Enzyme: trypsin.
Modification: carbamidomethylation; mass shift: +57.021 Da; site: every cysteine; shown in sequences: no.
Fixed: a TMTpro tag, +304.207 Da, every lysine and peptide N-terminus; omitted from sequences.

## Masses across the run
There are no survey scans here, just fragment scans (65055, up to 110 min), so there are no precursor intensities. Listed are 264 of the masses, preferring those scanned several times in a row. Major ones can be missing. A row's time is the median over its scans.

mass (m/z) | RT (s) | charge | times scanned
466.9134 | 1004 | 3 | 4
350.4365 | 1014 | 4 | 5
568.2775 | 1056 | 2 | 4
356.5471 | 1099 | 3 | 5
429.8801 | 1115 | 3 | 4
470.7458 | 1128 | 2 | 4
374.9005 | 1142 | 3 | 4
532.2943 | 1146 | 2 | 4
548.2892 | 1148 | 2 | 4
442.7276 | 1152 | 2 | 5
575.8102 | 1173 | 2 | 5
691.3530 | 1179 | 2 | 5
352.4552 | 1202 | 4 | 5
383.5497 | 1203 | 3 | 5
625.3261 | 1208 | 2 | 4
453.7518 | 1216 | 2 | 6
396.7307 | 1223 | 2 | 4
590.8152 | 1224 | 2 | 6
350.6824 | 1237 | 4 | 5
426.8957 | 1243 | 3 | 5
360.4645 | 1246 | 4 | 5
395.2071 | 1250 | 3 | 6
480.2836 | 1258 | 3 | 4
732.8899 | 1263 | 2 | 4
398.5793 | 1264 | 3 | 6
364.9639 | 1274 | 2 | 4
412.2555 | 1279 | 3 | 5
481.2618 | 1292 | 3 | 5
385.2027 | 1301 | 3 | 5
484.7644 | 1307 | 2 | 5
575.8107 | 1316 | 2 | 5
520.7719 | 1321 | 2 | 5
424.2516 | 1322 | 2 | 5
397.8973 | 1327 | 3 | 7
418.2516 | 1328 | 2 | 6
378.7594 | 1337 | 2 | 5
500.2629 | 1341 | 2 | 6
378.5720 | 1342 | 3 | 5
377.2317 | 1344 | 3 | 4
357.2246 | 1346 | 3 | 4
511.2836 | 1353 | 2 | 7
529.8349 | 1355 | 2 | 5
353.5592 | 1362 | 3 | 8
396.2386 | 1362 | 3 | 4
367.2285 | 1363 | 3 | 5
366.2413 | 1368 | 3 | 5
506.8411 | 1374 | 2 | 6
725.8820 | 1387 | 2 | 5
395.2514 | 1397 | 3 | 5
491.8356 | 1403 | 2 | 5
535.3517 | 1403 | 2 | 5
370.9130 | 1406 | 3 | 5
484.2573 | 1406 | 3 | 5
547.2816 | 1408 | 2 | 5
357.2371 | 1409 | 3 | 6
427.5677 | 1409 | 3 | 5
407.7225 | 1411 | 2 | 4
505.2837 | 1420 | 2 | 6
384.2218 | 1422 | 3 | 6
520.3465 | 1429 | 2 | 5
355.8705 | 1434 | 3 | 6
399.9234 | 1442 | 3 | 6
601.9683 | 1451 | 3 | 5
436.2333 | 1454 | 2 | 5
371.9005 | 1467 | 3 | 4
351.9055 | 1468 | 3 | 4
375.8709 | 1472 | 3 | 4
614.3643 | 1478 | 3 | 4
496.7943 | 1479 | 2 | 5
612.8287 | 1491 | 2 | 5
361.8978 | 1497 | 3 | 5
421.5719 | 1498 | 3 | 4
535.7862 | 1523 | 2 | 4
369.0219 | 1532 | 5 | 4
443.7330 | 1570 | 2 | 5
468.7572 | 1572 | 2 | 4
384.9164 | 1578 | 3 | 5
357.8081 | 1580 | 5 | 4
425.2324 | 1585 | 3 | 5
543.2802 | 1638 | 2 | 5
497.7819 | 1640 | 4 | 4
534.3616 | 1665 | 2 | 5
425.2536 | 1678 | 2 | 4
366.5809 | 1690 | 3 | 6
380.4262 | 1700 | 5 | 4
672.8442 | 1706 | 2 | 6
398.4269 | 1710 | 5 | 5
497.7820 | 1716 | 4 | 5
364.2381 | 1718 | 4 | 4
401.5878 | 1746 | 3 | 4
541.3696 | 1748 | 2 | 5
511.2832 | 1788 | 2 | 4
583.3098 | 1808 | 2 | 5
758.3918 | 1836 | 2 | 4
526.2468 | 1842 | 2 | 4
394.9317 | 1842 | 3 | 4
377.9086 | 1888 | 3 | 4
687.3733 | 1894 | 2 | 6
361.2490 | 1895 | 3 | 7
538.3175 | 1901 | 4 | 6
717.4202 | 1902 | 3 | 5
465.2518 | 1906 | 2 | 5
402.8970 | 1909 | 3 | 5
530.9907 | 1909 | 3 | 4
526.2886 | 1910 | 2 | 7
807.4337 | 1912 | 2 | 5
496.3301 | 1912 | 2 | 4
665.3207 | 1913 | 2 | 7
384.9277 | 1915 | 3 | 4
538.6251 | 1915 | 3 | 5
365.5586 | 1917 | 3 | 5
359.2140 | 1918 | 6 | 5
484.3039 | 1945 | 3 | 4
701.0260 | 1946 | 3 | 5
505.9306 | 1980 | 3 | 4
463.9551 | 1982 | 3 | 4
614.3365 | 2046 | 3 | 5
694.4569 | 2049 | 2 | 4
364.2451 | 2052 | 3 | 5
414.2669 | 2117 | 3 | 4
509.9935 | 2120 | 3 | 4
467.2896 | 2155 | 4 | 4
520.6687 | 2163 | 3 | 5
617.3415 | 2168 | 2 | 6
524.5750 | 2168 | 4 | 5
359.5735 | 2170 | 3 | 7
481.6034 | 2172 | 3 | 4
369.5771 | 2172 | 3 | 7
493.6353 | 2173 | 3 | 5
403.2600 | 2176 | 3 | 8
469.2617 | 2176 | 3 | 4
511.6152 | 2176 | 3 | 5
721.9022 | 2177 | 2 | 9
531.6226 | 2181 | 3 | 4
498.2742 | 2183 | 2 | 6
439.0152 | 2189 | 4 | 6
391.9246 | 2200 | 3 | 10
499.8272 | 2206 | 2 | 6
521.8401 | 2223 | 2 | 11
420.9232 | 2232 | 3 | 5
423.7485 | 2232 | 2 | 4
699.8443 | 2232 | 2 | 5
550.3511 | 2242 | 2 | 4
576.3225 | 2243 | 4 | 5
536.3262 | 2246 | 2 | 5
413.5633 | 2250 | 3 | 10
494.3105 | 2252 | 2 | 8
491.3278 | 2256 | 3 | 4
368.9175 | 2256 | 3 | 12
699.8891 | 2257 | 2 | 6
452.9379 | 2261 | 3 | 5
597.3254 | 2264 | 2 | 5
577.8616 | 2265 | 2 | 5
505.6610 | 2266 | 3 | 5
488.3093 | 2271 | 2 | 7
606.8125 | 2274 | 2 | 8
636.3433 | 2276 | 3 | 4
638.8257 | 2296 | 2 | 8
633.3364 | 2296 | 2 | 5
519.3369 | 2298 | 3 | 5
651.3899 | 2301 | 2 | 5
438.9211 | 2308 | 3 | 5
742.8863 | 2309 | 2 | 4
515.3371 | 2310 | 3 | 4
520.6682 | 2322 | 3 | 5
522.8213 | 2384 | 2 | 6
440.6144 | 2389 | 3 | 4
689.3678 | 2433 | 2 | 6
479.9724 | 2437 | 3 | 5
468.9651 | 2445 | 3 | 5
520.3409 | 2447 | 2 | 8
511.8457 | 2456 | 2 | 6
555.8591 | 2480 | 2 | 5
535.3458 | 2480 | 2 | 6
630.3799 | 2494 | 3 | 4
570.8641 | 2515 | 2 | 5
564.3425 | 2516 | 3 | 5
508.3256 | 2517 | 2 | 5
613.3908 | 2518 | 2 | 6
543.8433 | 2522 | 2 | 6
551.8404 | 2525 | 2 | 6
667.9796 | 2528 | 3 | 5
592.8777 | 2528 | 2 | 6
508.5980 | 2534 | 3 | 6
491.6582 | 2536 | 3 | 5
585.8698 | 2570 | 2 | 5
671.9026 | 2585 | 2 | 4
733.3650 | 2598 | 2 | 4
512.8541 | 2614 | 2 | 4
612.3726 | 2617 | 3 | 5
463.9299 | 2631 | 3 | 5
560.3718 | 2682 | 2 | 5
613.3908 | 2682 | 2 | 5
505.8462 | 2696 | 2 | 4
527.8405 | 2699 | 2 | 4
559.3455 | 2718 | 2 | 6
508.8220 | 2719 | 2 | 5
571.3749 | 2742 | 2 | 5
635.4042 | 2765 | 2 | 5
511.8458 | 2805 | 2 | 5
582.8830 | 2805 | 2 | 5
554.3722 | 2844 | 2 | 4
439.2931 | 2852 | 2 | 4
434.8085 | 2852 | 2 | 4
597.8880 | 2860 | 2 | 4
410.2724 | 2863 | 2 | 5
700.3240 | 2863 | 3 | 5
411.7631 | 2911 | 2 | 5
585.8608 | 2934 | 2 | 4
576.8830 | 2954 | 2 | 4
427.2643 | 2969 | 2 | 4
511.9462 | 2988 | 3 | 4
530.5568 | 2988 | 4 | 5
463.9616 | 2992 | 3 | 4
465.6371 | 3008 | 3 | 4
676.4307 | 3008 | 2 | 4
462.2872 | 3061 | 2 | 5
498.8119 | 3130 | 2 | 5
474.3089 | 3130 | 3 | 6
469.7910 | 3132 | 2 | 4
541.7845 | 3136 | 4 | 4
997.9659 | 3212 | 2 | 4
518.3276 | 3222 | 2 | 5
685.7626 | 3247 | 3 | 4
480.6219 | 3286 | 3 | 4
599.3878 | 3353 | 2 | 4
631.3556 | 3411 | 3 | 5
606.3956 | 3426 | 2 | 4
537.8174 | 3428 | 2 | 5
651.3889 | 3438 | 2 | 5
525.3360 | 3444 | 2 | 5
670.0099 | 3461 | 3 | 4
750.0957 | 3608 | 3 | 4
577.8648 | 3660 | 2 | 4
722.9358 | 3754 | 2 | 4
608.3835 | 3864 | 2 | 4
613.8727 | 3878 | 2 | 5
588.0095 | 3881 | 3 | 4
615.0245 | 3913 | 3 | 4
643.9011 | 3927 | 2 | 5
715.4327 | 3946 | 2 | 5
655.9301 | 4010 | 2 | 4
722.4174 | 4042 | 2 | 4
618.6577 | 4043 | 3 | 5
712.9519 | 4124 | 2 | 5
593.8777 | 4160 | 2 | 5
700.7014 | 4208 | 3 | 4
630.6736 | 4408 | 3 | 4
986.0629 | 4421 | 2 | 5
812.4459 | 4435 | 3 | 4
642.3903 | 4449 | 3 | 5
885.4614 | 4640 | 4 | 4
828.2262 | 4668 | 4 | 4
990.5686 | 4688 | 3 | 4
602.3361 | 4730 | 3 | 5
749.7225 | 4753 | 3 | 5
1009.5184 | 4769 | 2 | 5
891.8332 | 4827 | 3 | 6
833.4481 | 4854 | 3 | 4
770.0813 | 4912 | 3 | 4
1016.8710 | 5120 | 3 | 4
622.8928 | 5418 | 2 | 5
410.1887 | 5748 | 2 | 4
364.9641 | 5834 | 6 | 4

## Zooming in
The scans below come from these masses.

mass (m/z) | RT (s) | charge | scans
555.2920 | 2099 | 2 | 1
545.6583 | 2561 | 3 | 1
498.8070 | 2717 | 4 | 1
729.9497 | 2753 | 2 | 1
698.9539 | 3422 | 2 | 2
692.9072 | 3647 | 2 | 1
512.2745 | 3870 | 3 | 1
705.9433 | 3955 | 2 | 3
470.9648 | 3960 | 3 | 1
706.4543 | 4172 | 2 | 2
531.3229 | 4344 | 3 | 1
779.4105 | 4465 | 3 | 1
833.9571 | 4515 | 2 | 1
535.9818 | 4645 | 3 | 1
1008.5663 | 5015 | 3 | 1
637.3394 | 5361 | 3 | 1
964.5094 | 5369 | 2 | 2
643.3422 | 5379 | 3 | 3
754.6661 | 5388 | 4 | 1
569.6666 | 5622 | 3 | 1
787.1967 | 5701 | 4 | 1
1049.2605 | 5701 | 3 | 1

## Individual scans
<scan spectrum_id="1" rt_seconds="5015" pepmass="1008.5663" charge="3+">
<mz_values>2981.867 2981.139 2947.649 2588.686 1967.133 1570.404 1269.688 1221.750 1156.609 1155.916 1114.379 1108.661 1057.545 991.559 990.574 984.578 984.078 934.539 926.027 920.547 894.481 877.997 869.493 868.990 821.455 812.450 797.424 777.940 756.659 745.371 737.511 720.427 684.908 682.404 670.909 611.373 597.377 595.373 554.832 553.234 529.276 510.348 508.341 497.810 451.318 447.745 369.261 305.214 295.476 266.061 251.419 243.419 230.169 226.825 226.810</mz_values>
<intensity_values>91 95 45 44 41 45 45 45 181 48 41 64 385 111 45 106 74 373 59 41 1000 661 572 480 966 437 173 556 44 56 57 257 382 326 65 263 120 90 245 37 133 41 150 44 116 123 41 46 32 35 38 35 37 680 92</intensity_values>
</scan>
Candidate: KAGENIFADSLLVYPDSSGK
Confidence: almost certain
Peak labels:
451.318 → y1
508.341 → y2
595.373 → y3
682.404 → y4
797.424 → y5
894.481 → y6
447.745 → y6(2+)
1057.545 → y7
529.276 → y7(2+)
1156.609 → y8
1269.688 → y9
737.511 → b1
369.261 → b1(2+)
497.810 → b4(2+)
1108.661 → b5
554.832 → b5(2+)
1221.750 → b6
611.373 → b6(2+)
684.908 → b7(2+)
720.427 → b8(2+)
777.940 → b9(2+)
821.455 → b10(2+)
877.997 → b11(2+)
934.539 → b12(2+)
1967.133 → b13
984.078 → b13(2+)
812.450 → b10-H2O(2+)
868.990 → b11-H2O(2+)
926.027 → b12-NH3(2+)
305.214 → intact tag
869.493 → b11-H2O(2+) 13C
984.578 → b13(2+) 13C

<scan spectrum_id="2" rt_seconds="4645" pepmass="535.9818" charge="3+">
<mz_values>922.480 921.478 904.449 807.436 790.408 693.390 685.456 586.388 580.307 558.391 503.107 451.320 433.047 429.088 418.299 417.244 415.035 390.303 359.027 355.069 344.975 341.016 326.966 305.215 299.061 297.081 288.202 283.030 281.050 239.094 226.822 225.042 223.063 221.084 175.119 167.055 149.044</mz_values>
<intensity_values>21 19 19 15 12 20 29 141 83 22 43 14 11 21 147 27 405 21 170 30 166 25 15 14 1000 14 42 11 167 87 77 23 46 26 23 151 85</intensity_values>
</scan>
Candidate: LPAVNNIYELR
Confidence: almost certain
Peak labels:
175.119 → y1
288.202 → y2
417.244 → y3
580.307 → y4
693.390 → y5
807.436 → y6
921.478 → y7
418.299 → b1
586.388 → b3
685.456 → b4
790.408 → y6-NH3
904.449 → y7-NH3
390.303 → a1
558.391 → a3
305.215 → intact tag
922.480 → y7 13C

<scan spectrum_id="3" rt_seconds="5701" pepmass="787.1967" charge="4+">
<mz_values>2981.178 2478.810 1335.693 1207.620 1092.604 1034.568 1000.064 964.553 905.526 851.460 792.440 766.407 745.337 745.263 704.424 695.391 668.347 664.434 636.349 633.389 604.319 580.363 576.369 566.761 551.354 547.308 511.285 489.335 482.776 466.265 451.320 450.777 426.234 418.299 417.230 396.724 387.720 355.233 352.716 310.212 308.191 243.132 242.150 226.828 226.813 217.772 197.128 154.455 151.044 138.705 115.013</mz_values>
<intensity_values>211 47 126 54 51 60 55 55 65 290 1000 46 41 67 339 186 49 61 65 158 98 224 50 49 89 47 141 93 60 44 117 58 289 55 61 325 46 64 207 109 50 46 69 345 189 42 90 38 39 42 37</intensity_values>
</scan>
Candidate: IASGAM[Oxidation]LGADQPVILQLLEIPDEK
Confidence: almost certain
Peak labels:
451.320 → y1
580.363 → y2
695.391 → y3
792.440 → y4
396.724 → y4(2+)
905.526 → y5
1034.568 → y6
418.299 → b1
489.335 → b2
576.369 → b3
633.389 → b4
704.424 → b5
851.460 → b6
964.553 → b7
1092.604 → b9
1207.620 → b10
1335.693 → b11
387.720 → y4-H2O(2+)
197.128 → int PV
242.150 → int LQ
243.132 → int LE
310.212 → int PVI
355.233 → int ILQ
551.354 → int PVILQ
664.434 → int PVILQL

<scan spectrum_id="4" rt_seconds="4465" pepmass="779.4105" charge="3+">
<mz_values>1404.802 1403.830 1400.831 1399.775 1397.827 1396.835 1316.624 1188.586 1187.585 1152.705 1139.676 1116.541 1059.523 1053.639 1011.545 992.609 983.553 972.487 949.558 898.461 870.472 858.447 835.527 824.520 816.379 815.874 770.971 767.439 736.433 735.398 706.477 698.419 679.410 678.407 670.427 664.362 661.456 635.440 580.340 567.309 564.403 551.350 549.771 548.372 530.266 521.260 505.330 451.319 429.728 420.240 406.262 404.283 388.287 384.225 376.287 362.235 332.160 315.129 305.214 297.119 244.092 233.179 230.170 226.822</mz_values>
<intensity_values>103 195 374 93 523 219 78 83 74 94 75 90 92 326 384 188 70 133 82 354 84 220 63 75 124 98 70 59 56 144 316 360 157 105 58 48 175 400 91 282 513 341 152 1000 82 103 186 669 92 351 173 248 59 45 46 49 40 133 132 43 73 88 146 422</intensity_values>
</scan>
Candidate: VFFCNSGAEANEAALK
Confidence: almost certain
Peak labels:
451.319 → y1
564.403 → y2
635.440 → y3
706.477 → y4
835.527 → y5
949.558 → y6
404.283 → b1
551.350 → b2
698.419 → b3
858.447 → b4
972.487 → b5
1059.523 → b6
1116.541 → b7
1187.585 → b8
1316.624 → b9
376.287 → a1
670.427 → a3
297.119 → int EAN-H2O
315.129 → int EAN
305.214 → intact tag
1188.586 → b8 13C
Further peaks fit a co-eluting peptide: DFPAYLPK (2+, m/z 779.96): y2 548.372, b2 567.309, y3 661.456, b3 664.362, b4 735.398, y4 824.520, b5 898.461, y6 992.609, b6 1011.545, y7 1139.676

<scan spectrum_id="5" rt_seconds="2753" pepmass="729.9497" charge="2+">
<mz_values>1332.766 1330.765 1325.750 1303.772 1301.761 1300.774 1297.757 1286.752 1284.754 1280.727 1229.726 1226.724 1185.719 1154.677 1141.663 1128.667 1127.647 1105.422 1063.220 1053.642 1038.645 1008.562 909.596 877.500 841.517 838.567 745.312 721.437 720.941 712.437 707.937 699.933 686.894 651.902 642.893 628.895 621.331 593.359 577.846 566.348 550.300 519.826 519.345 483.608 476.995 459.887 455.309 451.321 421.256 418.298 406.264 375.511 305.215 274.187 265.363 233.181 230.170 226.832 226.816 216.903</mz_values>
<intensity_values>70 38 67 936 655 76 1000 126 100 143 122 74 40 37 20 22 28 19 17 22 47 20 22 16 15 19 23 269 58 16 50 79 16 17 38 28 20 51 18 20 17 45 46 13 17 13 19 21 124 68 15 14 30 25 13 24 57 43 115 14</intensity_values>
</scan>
Candidate: TKAEFVR
Confidence: almost certain
Peak labels:
274.187 → y2
421.256 → y3
550.300 → y4
621.331 → y5
1053.642 → y6
406.264 → b1
838.567 → b2
909.596 → b3
1038.645 → b4
519.826 → b4(2+)
1185.719 → b5
593.359 → b5(2+)
642.893 → b6(2+)
720.941 → p-H2O(2+)
721.437 → p-NH3(2+)
305.215 → intact tag

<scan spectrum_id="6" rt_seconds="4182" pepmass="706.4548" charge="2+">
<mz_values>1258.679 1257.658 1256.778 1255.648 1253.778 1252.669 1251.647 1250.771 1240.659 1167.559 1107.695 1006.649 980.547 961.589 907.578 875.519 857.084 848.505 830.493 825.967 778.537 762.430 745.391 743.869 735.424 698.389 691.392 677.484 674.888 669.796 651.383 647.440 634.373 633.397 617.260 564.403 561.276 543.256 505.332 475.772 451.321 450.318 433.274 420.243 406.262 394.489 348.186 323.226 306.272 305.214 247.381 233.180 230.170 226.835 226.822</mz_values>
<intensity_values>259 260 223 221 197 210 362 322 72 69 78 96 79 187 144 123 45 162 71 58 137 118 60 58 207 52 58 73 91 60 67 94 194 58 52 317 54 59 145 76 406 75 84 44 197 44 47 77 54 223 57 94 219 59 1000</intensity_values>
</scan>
Candidate: TVETLLK
Confidence: almost certain
Peak labels:
451.321 → y1
564.403 → y2
677.484 → y3
778.537 → y4
907.578 → y5
1006.649 → y6
406.262 → b1
505.332 → b2
634.373 → b3
735.424 → b4
848.505 → b5
961.589 → b6
830.493 → b5-H2O
305.214 → intact tag
Further peaks fit a co-eluting peptide: QLSELIYSR (2+, m/z 706.91): y5 651.383, b4 762.430, b5 875.519, y8 980.547

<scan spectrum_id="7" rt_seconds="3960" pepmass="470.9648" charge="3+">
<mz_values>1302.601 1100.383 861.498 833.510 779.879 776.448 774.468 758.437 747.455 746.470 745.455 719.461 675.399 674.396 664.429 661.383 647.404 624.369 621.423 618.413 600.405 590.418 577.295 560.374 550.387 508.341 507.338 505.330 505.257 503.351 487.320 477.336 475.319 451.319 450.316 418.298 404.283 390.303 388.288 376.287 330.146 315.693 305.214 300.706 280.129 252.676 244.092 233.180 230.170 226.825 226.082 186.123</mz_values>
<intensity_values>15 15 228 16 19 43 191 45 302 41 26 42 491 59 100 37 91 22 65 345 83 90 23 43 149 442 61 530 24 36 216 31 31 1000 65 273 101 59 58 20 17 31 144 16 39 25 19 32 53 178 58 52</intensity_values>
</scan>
Candidate: LSLENVK
Confidence: almost certain
Peak labels:
451.319 → y1
550.387 → y2
664.429 → y3
418.298 → b1
505.330 → b2
618.413 → b3
747.455 → b4
861.498 → b5
647.404 → y3-NH3
776.448 → y4-NH3
487.320 → b2-H2O
600.405 → b3-H2O
390.303 → a1
477.336 → a2
590.418 → a3
719.461 → a4
226.082 → int EN-H2O
244.092 → int EN
305.214 → intact tag

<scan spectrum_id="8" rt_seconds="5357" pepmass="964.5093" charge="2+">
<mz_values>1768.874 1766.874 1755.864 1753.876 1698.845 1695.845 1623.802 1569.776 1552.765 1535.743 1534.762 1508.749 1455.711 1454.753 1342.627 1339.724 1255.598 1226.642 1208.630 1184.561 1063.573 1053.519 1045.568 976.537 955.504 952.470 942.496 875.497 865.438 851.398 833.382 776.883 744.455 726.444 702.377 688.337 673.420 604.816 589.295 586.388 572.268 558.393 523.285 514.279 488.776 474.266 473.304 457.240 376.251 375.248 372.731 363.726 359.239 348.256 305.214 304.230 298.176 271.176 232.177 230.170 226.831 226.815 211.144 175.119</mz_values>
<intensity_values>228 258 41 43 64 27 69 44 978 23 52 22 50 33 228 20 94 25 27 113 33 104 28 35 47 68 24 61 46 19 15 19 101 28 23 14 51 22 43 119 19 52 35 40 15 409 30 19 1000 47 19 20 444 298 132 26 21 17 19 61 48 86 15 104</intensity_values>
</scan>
Candidate: APISAMTSYIDDALR
Confidence: almost certain
Peak labels:
175.119 → y1
359.239 → y3
474.266 → y4
589.295 → y5
702.377 → y6
865.438 → y7
952.470 → y8
1053.519 → y9
1184.561 → y10
1255.598 → y11
1342.627 → y12
1455.711 → y13
1552.765 → y14
776.883 → y14(2+)
376.251 → b1
473.304 → b2
586.388 → b3
673.420 → b4
744.455 → b5
875.497 → b6
976.537 → b7
1063.573 → b8
1226.642 → b9
1339.724 → b10
1454.753 → b11
1569.776 → b12
271.176 → y2-NH3
457.240 → y4-NH3
572.268 → y5-NH3
1534.762 → y14-H2O
1535.743 → y14-NH3
726.444 → b5-H2O
1045.568 → b8-H2O
1208.630 → b9-H2O
348.256 → a1
558.393 → a3
955.504 → p-H2O(2+)
211.144 → int PI
298.176 → int PIS
305.214 → intact tag

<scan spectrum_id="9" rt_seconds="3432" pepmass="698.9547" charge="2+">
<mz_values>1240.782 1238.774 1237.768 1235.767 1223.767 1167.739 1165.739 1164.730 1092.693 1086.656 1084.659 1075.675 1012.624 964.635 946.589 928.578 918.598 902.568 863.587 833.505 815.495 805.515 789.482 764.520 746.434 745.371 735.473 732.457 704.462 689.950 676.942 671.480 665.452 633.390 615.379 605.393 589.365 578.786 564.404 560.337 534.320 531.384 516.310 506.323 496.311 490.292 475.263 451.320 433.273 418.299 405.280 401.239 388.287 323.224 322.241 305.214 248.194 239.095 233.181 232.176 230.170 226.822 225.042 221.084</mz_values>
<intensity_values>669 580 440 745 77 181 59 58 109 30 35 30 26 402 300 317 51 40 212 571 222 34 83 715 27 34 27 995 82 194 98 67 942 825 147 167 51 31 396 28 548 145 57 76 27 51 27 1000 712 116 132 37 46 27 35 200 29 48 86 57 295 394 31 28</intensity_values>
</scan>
Candidate: QTVVTIK
Confidence: almost certain
Peak labels:
451.320 → y1
564.404 → y2
665.452 → y3
764.520 → y4
863.587 → y5
964.635 → y6
433.273 → b1
534.320 → b2
633.390 → b3
732.457 → b4
833.505 → b5
946.589 → b6
516.310 → b2-H2O
615.379 → b3-H2O
815.495 → b5-H2O
928.578 → b6-H2O
405.280 → a1
506.323 → a2
605.393 → a3
704.462 → a4
805.515 → a5
918.598 → a6
689.950 → p-H2O(2+)
401.239 → int TVVT
305.214 → intact tag

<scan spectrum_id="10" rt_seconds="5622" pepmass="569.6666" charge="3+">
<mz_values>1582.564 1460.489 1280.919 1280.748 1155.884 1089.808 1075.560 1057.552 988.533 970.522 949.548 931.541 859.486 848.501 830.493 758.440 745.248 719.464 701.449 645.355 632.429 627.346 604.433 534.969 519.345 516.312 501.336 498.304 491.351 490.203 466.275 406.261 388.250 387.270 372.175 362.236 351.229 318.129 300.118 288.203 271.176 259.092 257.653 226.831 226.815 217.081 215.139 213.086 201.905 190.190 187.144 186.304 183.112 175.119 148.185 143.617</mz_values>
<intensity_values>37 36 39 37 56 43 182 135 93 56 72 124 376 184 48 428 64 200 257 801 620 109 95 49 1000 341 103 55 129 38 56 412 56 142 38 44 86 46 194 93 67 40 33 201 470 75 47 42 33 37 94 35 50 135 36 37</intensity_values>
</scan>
Candidate: TLLSETLEEVLR
Confidence: almost certain
Peak labels:
175.119 → y1
288.203 → y2
387.270 → y3
516.312 → y4
645.355 → y5
758.440 → y6
859.486 → y7
988.533 → y8
1075.560 → y9
406.261 → b1
519.345 → b2
632.429 → b3
719.464 → b4
848.501 → b5
949.548 → b6
271.176 → y2-NH3
498.304 → y4-H2O
627.346 → y5-H2O
970.522 → y8-H2O
1057.552 → y9-H2O
501.336 → b2-H2O
701.449 → b4-H2O
830.493 → b5-H2O
931.541 → b6-H2O
491.351 → a2
604.433 → a3
187.144 → int TL-CO
215.139 → int TL
217.081 → int SE
259.092 → int EE
300.118 → int SET-H2O
318.129 → int SET
372.175 → int LEE

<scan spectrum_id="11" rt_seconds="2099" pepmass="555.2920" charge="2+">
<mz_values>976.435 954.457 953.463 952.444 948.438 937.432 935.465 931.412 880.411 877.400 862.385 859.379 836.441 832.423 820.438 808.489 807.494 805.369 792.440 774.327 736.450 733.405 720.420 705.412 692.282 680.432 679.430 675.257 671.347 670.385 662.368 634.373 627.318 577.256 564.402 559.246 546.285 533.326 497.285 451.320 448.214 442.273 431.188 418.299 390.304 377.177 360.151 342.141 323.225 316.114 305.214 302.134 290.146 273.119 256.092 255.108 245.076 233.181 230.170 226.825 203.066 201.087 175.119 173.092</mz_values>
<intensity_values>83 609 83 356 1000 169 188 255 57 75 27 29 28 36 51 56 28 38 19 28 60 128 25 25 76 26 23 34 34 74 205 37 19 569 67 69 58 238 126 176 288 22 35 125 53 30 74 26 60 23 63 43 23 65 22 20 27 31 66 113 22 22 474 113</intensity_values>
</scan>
Candidate: LDEASDR
Confidence: almost certain
Peak labels:
175.119 → y1
290.146 → y2
377.177 → y3
448.214 → y4
577.256 → y5
692.282 → y6
418.299 → b1
533.326 → b2
662.368 → b3
733.405 → b4
820.438 → b5
935.465 → b6
273.119 → y2-NH3
360.151 → y3-NH3
431.188 → y4-NH3
559.246 → y5-H2O
675.257 → y6-NH3
390.304 → a1
634.373 → a3
705.412 → a4
792.440 → a5
546.285 → p-H2O(2+)
316.114 → int DEA
305.214 → intact tag

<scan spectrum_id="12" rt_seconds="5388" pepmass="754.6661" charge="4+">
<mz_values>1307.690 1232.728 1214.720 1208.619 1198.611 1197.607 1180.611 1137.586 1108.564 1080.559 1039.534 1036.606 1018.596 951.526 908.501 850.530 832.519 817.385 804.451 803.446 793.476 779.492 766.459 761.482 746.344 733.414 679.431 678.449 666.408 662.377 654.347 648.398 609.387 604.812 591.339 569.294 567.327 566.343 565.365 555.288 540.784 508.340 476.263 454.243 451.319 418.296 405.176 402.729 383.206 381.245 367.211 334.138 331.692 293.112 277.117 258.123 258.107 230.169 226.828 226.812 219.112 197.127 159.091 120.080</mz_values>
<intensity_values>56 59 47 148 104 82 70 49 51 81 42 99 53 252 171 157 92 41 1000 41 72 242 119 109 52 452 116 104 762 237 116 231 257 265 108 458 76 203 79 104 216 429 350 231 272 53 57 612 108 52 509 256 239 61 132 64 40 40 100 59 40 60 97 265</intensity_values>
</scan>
Candidate: TQGAAAFEGAVIAYEPVWAIGTGK
Confidence: almost certain
Peak labels:
451.319 → y1
508.340 → y2
609.387 → y3
666.408 → y4
779.492 → y5
850.530 → y6
1036.606 → y7
1232.728 → y9
591.339 → b3
662.377 → b4
733.414 → b5
804.451 → b6
951.526 → b7
1080.559 → b8
1137.586 → b9
1208.619 → b10
1307.690 → b11
648.398 → y4-H2O
761.482 → y5-H2O
381.245 → y5-H2O(2+)
832.519 → y6-H2O
1018.596 → y7-H2O
1214.720 → y9-H2O
197.127 → int PV
219.112 → int AF
258.107 → int EGA
258.123 → int WA
277.117 → int FE
293.112 → int YE
334.138 → int FEG
383.206 → int PVW
405.176 → int AFEG
454.243 → int PVWA
567.327 → int PVWAI
120.080 → immonium F
159.091 → immonium W

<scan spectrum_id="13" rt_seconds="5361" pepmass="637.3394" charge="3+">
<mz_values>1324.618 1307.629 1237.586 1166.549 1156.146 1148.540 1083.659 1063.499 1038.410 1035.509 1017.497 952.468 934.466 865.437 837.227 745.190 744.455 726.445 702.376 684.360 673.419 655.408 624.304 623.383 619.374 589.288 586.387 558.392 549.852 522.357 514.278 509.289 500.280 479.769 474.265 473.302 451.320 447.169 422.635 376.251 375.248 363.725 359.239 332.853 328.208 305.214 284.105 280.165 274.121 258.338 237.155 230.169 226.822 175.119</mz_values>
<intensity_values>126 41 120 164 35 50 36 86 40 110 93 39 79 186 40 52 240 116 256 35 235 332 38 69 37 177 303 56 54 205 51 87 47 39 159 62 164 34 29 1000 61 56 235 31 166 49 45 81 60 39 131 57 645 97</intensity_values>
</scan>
Against scan 8, this peptide measures about 18.01 Da lighter. The peaks in common include scan 8's b5, y1, y3, y4, y5, y6, y7 and y8. Shifted by that mass: that scan's y9 to 1035.509, y10 to 1166.549, y11 to 1237.586, y12 to 1324.618.
Candidate: APISAMT[Dehydrated]SYIDDALR
Confidence: highly likely
Competing matches: APISAMTS[Dehydrated]YIDDALR - less likely
Peak labels (top candidate):
175.119 → y1
359.239 → y3
474.265 → y4
589.288 → y5
702.376 → y6
865.437 → y7
952.468 → y8
1035.509 → y9
1166.549 → y10
1237.586 → y11
1324.618 → y12
376.251 → b1
473.302 → b2
586.387 → b3
673.419 → b4
744.455 → b5
684.360 → y6-H2O
934.466 → y8-H2O
1017.497 → y9-H2O
1148.540 → y10-H2O
655.408 → b4-H2O
726.445 → b5-H2O
558.392 → a3
305.214 → intact tag

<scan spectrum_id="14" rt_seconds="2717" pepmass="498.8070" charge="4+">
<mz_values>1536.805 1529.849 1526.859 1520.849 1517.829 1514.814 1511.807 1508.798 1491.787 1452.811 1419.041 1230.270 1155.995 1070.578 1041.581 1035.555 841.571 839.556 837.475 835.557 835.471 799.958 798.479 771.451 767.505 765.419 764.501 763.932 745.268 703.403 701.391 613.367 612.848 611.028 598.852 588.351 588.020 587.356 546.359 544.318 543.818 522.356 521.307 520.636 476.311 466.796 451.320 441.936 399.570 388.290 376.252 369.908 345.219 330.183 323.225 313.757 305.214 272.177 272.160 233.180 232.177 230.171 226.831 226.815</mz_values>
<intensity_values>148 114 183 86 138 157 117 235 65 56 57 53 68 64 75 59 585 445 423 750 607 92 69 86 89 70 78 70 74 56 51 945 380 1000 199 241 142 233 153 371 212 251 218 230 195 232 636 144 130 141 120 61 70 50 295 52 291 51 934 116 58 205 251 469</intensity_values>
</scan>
Candidate: VKDRSEFAK
Confidence: more likely than not
Peak labels:
451.320 → y1
522.356 → y2
798.479 → y4
1041.581 → y6
521.307 → y6(2+)
476.311 → b3(2+)
369.908 → b4(3+)
441.936 → b6(3+)
771.451 → b8(2+)
305.214 → intact tag

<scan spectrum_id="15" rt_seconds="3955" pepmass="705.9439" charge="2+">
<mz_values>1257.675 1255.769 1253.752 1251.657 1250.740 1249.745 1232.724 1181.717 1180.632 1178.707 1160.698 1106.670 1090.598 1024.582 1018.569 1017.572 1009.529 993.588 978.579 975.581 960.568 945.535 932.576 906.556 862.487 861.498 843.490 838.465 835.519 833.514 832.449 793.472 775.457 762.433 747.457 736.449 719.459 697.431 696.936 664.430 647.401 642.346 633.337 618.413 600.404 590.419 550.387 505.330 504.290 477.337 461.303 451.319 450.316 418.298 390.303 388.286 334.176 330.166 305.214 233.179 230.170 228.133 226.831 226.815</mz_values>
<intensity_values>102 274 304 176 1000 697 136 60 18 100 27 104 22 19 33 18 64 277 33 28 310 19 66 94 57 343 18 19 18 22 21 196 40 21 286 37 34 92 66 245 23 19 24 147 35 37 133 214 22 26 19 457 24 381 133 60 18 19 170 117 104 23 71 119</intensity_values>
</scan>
The same neutral mass as scan 7, in a different charge state and at about the same time. The peaks in common include that scan's b1, b2, b3, b4, b5, y1, y2 and y3.
Candidate: LSLENVK
Confidence: almost certain
Peak labels:
451.319 → y1
550.387 → y2
664.430 → y3
793.472 → y4
906.556 → y5
993.588 → y6
418.298 → b1
505.330 → b2
618.413 → b3
747.457 → b4
861.498 → b5
960.568 → b6
647.401 → y3-NH3
775.457 → y4-H2O
975.581 → y6-H2O
600.404 → b3-H2O
843.490 → b5-H2O
390.303 → a1
477.337 → a2
590.419 → a3
719.459 → a4
932.576 → a6
696.936 → p-H2O(2+)
697.431 → p-NH3(2+)
330.166 → int SLE
305.214 → intact tag

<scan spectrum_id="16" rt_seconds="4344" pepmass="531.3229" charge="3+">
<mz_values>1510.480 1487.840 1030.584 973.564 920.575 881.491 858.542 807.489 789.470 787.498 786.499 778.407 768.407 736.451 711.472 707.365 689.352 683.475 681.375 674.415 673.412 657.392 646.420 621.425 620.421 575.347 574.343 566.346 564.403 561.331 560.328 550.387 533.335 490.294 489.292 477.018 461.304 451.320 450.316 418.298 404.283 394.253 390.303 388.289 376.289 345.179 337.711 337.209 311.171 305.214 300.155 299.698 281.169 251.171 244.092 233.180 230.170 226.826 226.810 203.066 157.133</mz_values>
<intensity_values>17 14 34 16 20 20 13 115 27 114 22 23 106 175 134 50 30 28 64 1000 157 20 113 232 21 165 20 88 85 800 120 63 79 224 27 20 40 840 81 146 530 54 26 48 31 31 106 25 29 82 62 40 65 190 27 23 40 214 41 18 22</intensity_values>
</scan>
Candidate: VPPLLSDDK
Confidence: almost certain
Peak labels:
451.320 → y1
566.346 → y2
681.375 → y3
768.407 → y4
881.491 → y5
404.283 → b1
711.472 → b4
376.289 → a1
683.475 → a4
305.214 → intact tag
Further peaks fit a co-eluting peptide: GVNVLADAVK (3+, m/z 532.00): b2 461.304, y2 550.387, b3 575.347, y3 621.425, b4 674.415, y4 736.451, b5 787.498, y5 807.489, b6 858.542, y6 920.575, b7 973.564

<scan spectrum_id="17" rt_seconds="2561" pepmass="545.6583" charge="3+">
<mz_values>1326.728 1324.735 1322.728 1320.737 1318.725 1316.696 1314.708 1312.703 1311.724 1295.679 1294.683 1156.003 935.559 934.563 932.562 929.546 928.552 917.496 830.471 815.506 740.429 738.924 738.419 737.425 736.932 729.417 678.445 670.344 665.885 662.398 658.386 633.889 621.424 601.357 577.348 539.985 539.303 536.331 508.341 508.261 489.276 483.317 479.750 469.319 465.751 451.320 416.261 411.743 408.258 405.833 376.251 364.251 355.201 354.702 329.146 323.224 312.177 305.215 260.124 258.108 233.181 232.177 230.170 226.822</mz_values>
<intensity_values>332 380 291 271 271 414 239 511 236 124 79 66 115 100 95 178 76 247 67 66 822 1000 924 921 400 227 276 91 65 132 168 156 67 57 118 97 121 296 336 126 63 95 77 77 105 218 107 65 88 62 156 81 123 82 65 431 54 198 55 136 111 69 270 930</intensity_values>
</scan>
Candidate: EKVMGIGHR
Confidence: highly likely
Peak labels:
312.177 → y2
539.303 → y5
670.344 → y6
601.357 → y8(2+)
483.317 → b3(2+)
577.348 → b5(2+)
633.889 → b6(2+)
662.398 → b7(2+)
539.985 → p-NH3(3+)
305.215 → intact tag

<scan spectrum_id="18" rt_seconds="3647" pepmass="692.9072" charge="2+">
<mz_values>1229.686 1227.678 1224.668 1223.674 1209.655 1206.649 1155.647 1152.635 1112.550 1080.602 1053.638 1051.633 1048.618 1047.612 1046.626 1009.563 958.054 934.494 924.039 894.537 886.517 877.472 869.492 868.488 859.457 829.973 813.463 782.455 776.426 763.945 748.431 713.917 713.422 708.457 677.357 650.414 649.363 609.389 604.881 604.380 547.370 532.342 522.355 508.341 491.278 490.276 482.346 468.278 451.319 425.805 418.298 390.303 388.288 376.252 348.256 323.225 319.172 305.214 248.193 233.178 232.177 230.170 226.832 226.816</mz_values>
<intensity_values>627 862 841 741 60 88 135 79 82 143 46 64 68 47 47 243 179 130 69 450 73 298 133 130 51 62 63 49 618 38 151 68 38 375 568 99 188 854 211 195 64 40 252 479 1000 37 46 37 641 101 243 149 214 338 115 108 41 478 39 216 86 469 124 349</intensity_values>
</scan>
Candidate: ADWVTGK
Confidence: almost certain
Peak labels:
451.319 → y1
508.341 → y2
609.389 → y3
708.457 → y4
894.537 → y5
1009.563 → y6
376.252 → b1
491.278 → b2
677.357 → b3
776.426 → b4
877.472 → b5
934.494 → b6
859.457 → b5-H2O
348.256 → a1
649.363 → a3
748.431 → a4
305.214 → intact tag

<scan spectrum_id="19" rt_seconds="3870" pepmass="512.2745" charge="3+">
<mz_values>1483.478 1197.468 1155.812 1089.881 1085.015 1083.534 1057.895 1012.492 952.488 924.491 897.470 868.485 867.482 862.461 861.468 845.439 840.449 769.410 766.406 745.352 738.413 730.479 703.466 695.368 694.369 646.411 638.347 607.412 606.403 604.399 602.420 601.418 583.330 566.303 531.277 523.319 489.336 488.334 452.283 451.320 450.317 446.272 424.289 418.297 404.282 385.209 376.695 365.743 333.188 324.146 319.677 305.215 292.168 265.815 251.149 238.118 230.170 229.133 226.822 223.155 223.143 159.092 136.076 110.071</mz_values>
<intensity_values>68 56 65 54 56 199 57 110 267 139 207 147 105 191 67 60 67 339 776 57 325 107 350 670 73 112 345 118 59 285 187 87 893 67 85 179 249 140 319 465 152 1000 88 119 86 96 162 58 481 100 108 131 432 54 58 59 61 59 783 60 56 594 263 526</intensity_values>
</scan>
Candidate: FADGAWHLGTR
Confidence: almost certain
Peak labels:
333.188 → y3
446.272 → y4
583.330 → y5
292.168 → y5(2+)
769.410 → y6
385.209 → y6(2+)
840.449 → y7
897.470 → y8
1012.492 → y9
1083.534 → y10
452.283 → b1
523.319 → b2
638.347 → b3
695.368 → b4
766.406 → b5
952.488 → b6
566.303 → y5-NH3
376.695 → y6-NH3(2+)
424.289 → a1
738.413 → a5
924.491 → a6
223.155 → int HL-CO
251.149 → int HL
324.146 → int WH
110.071 → immonium H
159.092 → immonium W
305.215 → intact tag

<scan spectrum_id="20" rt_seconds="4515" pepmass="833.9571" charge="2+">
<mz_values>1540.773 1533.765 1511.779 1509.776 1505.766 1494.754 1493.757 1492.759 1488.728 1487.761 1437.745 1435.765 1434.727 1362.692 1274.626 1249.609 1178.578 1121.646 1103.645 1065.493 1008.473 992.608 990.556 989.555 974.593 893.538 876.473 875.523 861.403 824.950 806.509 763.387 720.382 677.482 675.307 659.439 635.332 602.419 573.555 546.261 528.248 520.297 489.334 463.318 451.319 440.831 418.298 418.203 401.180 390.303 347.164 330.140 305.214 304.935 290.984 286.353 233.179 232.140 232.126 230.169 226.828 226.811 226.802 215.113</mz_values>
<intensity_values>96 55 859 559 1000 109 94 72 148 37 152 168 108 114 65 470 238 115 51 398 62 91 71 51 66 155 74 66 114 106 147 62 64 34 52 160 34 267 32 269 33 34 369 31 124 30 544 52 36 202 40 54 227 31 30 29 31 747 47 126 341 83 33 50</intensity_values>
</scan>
Candidate: LALGFSVEQADGR
Confidence: almost certain
Peak labels:
232.140 → y2
347.164 → y3
418.203 → y4
546.261 → y5
675.307 → y6
861.403 → y8
1008.473 → y9
1065.493 → y10
1178.578 → y11
1249.609 → y12
418.298 → b1
489.334 → b2
602.419 → b3
659.439 → b4
806.509 → b5
893.538 → b6
992.608 → b7
1121.646 → b8
1435.765 → b11
215.113 → y2-NH3
330.140 → y3-NH3
401.180 → y4-NH3
528.248 → y5-H2O
875.523 → b6-H2O
974.593 → b7-H2O
1103.645 → b8-H2O
390.303 → a1
824.950 → p-H2O(2+)
305.214 → intact tag

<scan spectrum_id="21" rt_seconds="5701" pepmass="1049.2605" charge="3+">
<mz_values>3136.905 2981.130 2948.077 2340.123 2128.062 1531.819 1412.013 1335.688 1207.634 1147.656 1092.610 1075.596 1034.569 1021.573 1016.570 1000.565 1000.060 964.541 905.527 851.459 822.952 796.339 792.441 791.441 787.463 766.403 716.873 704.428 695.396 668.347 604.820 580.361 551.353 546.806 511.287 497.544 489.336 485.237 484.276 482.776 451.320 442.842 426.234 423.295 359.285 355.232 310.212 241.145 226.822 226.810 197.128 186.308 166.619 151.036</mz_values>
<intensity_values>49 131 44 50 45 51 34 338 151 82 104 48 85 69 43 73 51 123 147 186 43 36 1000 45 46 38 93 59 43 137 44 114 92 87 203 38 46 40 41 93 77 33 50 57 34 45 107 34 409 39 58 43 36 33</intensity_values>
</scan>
The same neutral mass as scan 3, at another charge and at about the same time. Shared peaks include scan 3's b10, b11, y1, y2, y3, y4, y5 and y6.
Candidate: IASGAM[Oxidation]LGADQPVILQLLEIPDEK
Confidence: almost certain
Peak labels:
451.320 → y1
580.361 → y2
695.396 → y3
792.441 → y4
905.527 → y5
1034.569 → y6
1147.656 → y7
489.336 → b2
704.428 → b5
851.459 → b6
964.541 → b7
1021.573 → b8
1092.610 → b9
1207.634 → b10
1335.688 → b11
1531.819 → b13
1016.570 → y6-H2O
787.463 → b6-CH4SO
197.128 → int PV
310.212 → int PVI
355.232 → int ILQ
423.295 → int PVIL
484.276 → int QLLE
551.353 → int PVILQ

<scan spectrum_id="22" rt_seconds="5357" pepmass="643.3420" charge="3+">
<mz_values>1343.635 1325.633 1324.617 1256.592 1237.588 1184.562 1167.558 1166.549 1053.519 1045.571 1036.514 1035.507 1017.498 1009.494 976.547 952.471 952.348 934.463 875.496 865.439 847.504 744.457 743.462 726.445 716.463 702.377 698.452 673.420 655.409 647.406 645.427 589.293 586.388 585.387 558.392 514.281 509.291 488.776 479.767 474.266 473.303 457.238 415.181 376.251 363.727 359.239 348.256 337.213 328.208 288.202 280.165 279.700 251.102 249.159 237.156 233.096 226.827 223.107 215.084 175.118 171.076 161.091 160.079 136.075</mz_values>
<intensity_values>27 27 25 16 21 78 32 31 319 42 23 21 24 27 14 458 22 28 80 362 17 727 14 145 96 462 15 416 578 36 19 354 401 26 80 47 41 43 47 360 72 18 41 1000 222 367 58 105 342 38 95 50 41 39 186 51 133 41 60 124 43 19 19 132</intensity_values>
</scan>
Same neutral mass as scan 8, in a different charge state and at about the same time. Shared peaks include that scan's y3, y4, y5, y6, y7, y8, y9 and y10.
Candidate: APISAMTSYIDDALR
Confidence: almost certain
Peak labels:
175.118 → y1
288.202 → y2
359.239 → y3
474.266 → y4
589.293 → y5
702.377 → y6
865.439 → y7
952.471 → y8
1053.519 → y9
1184.562 → y10
376.251 → b1
473.303 → b2
586.388 → b3
673.420 → b4
744.457 → b5
875.496 → b6
976.547 → b7
457.238 → y4-NH3
934.463 → y8-H2O
1035.507 → y9-H2O
1166.549 → y10-H2O
1237.588 → y11-H2O
1324.617 → y12-H2O
655.409 → b4-H2O
726.445 → b5-H2O
1045.571 → b8-H2O
348.256 → a1
558.392 → a3
645.427 → a4
716.463 → a5
847.504 → a6
215.084 → int MT-H2O
223.107 → int SY-CO
233.096 → int MT
251.102 → int SY
415.181 → int IDDA
136.075 → immonium Y
1036.514 → y9-H2O 13C
1167.558 → y10-H2O 13C

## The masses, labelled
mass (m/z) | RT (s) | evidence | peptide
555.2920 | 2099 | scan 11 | LDEASDR
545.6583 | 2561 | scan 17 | EKVMGIGHR
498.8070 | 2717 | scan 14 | VKDRSEFAK (uncertain)
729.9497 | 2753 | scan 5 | TKAEFVR
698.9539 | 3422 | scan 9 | QTVVTIK
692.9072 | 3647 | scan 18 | ADWVTGK
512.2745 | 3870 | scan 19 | FADGAWHLGTR
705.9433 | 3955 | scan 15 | LSLENVK
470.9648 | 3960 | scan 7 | LSLENVK
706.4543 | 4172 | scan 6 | TVETLLK
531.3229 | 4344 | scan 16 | VPPLLSDDK
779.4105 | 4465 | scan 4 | VFFCNSGAEANEAALK
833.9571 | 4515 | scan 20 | LALGFSVEQADGR
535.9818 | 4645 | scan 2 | LPAVNNIYELR
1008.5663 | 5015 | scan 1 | KAGENIFADSLLVYPDSSGK
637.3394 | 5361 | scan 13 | APISAMT[Dehydrated]SYIDDALR (site uncertain)
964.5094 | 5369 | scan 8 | APISAMTSYIDDALR
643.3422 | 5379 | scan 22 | APISAMTSYIDDALR
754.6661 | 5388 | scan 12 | TQGAAAFEGAVIAYEPVWAIGTGK
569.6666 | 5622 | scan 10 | TLLSETLEEVLR
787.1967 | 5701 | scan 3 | IASGAM[Oxidation]LGADQPVILQLLEIPDEK
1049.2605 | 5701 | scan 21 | IASGAM[Oxidation]LGADQPVILQLLEIPDEK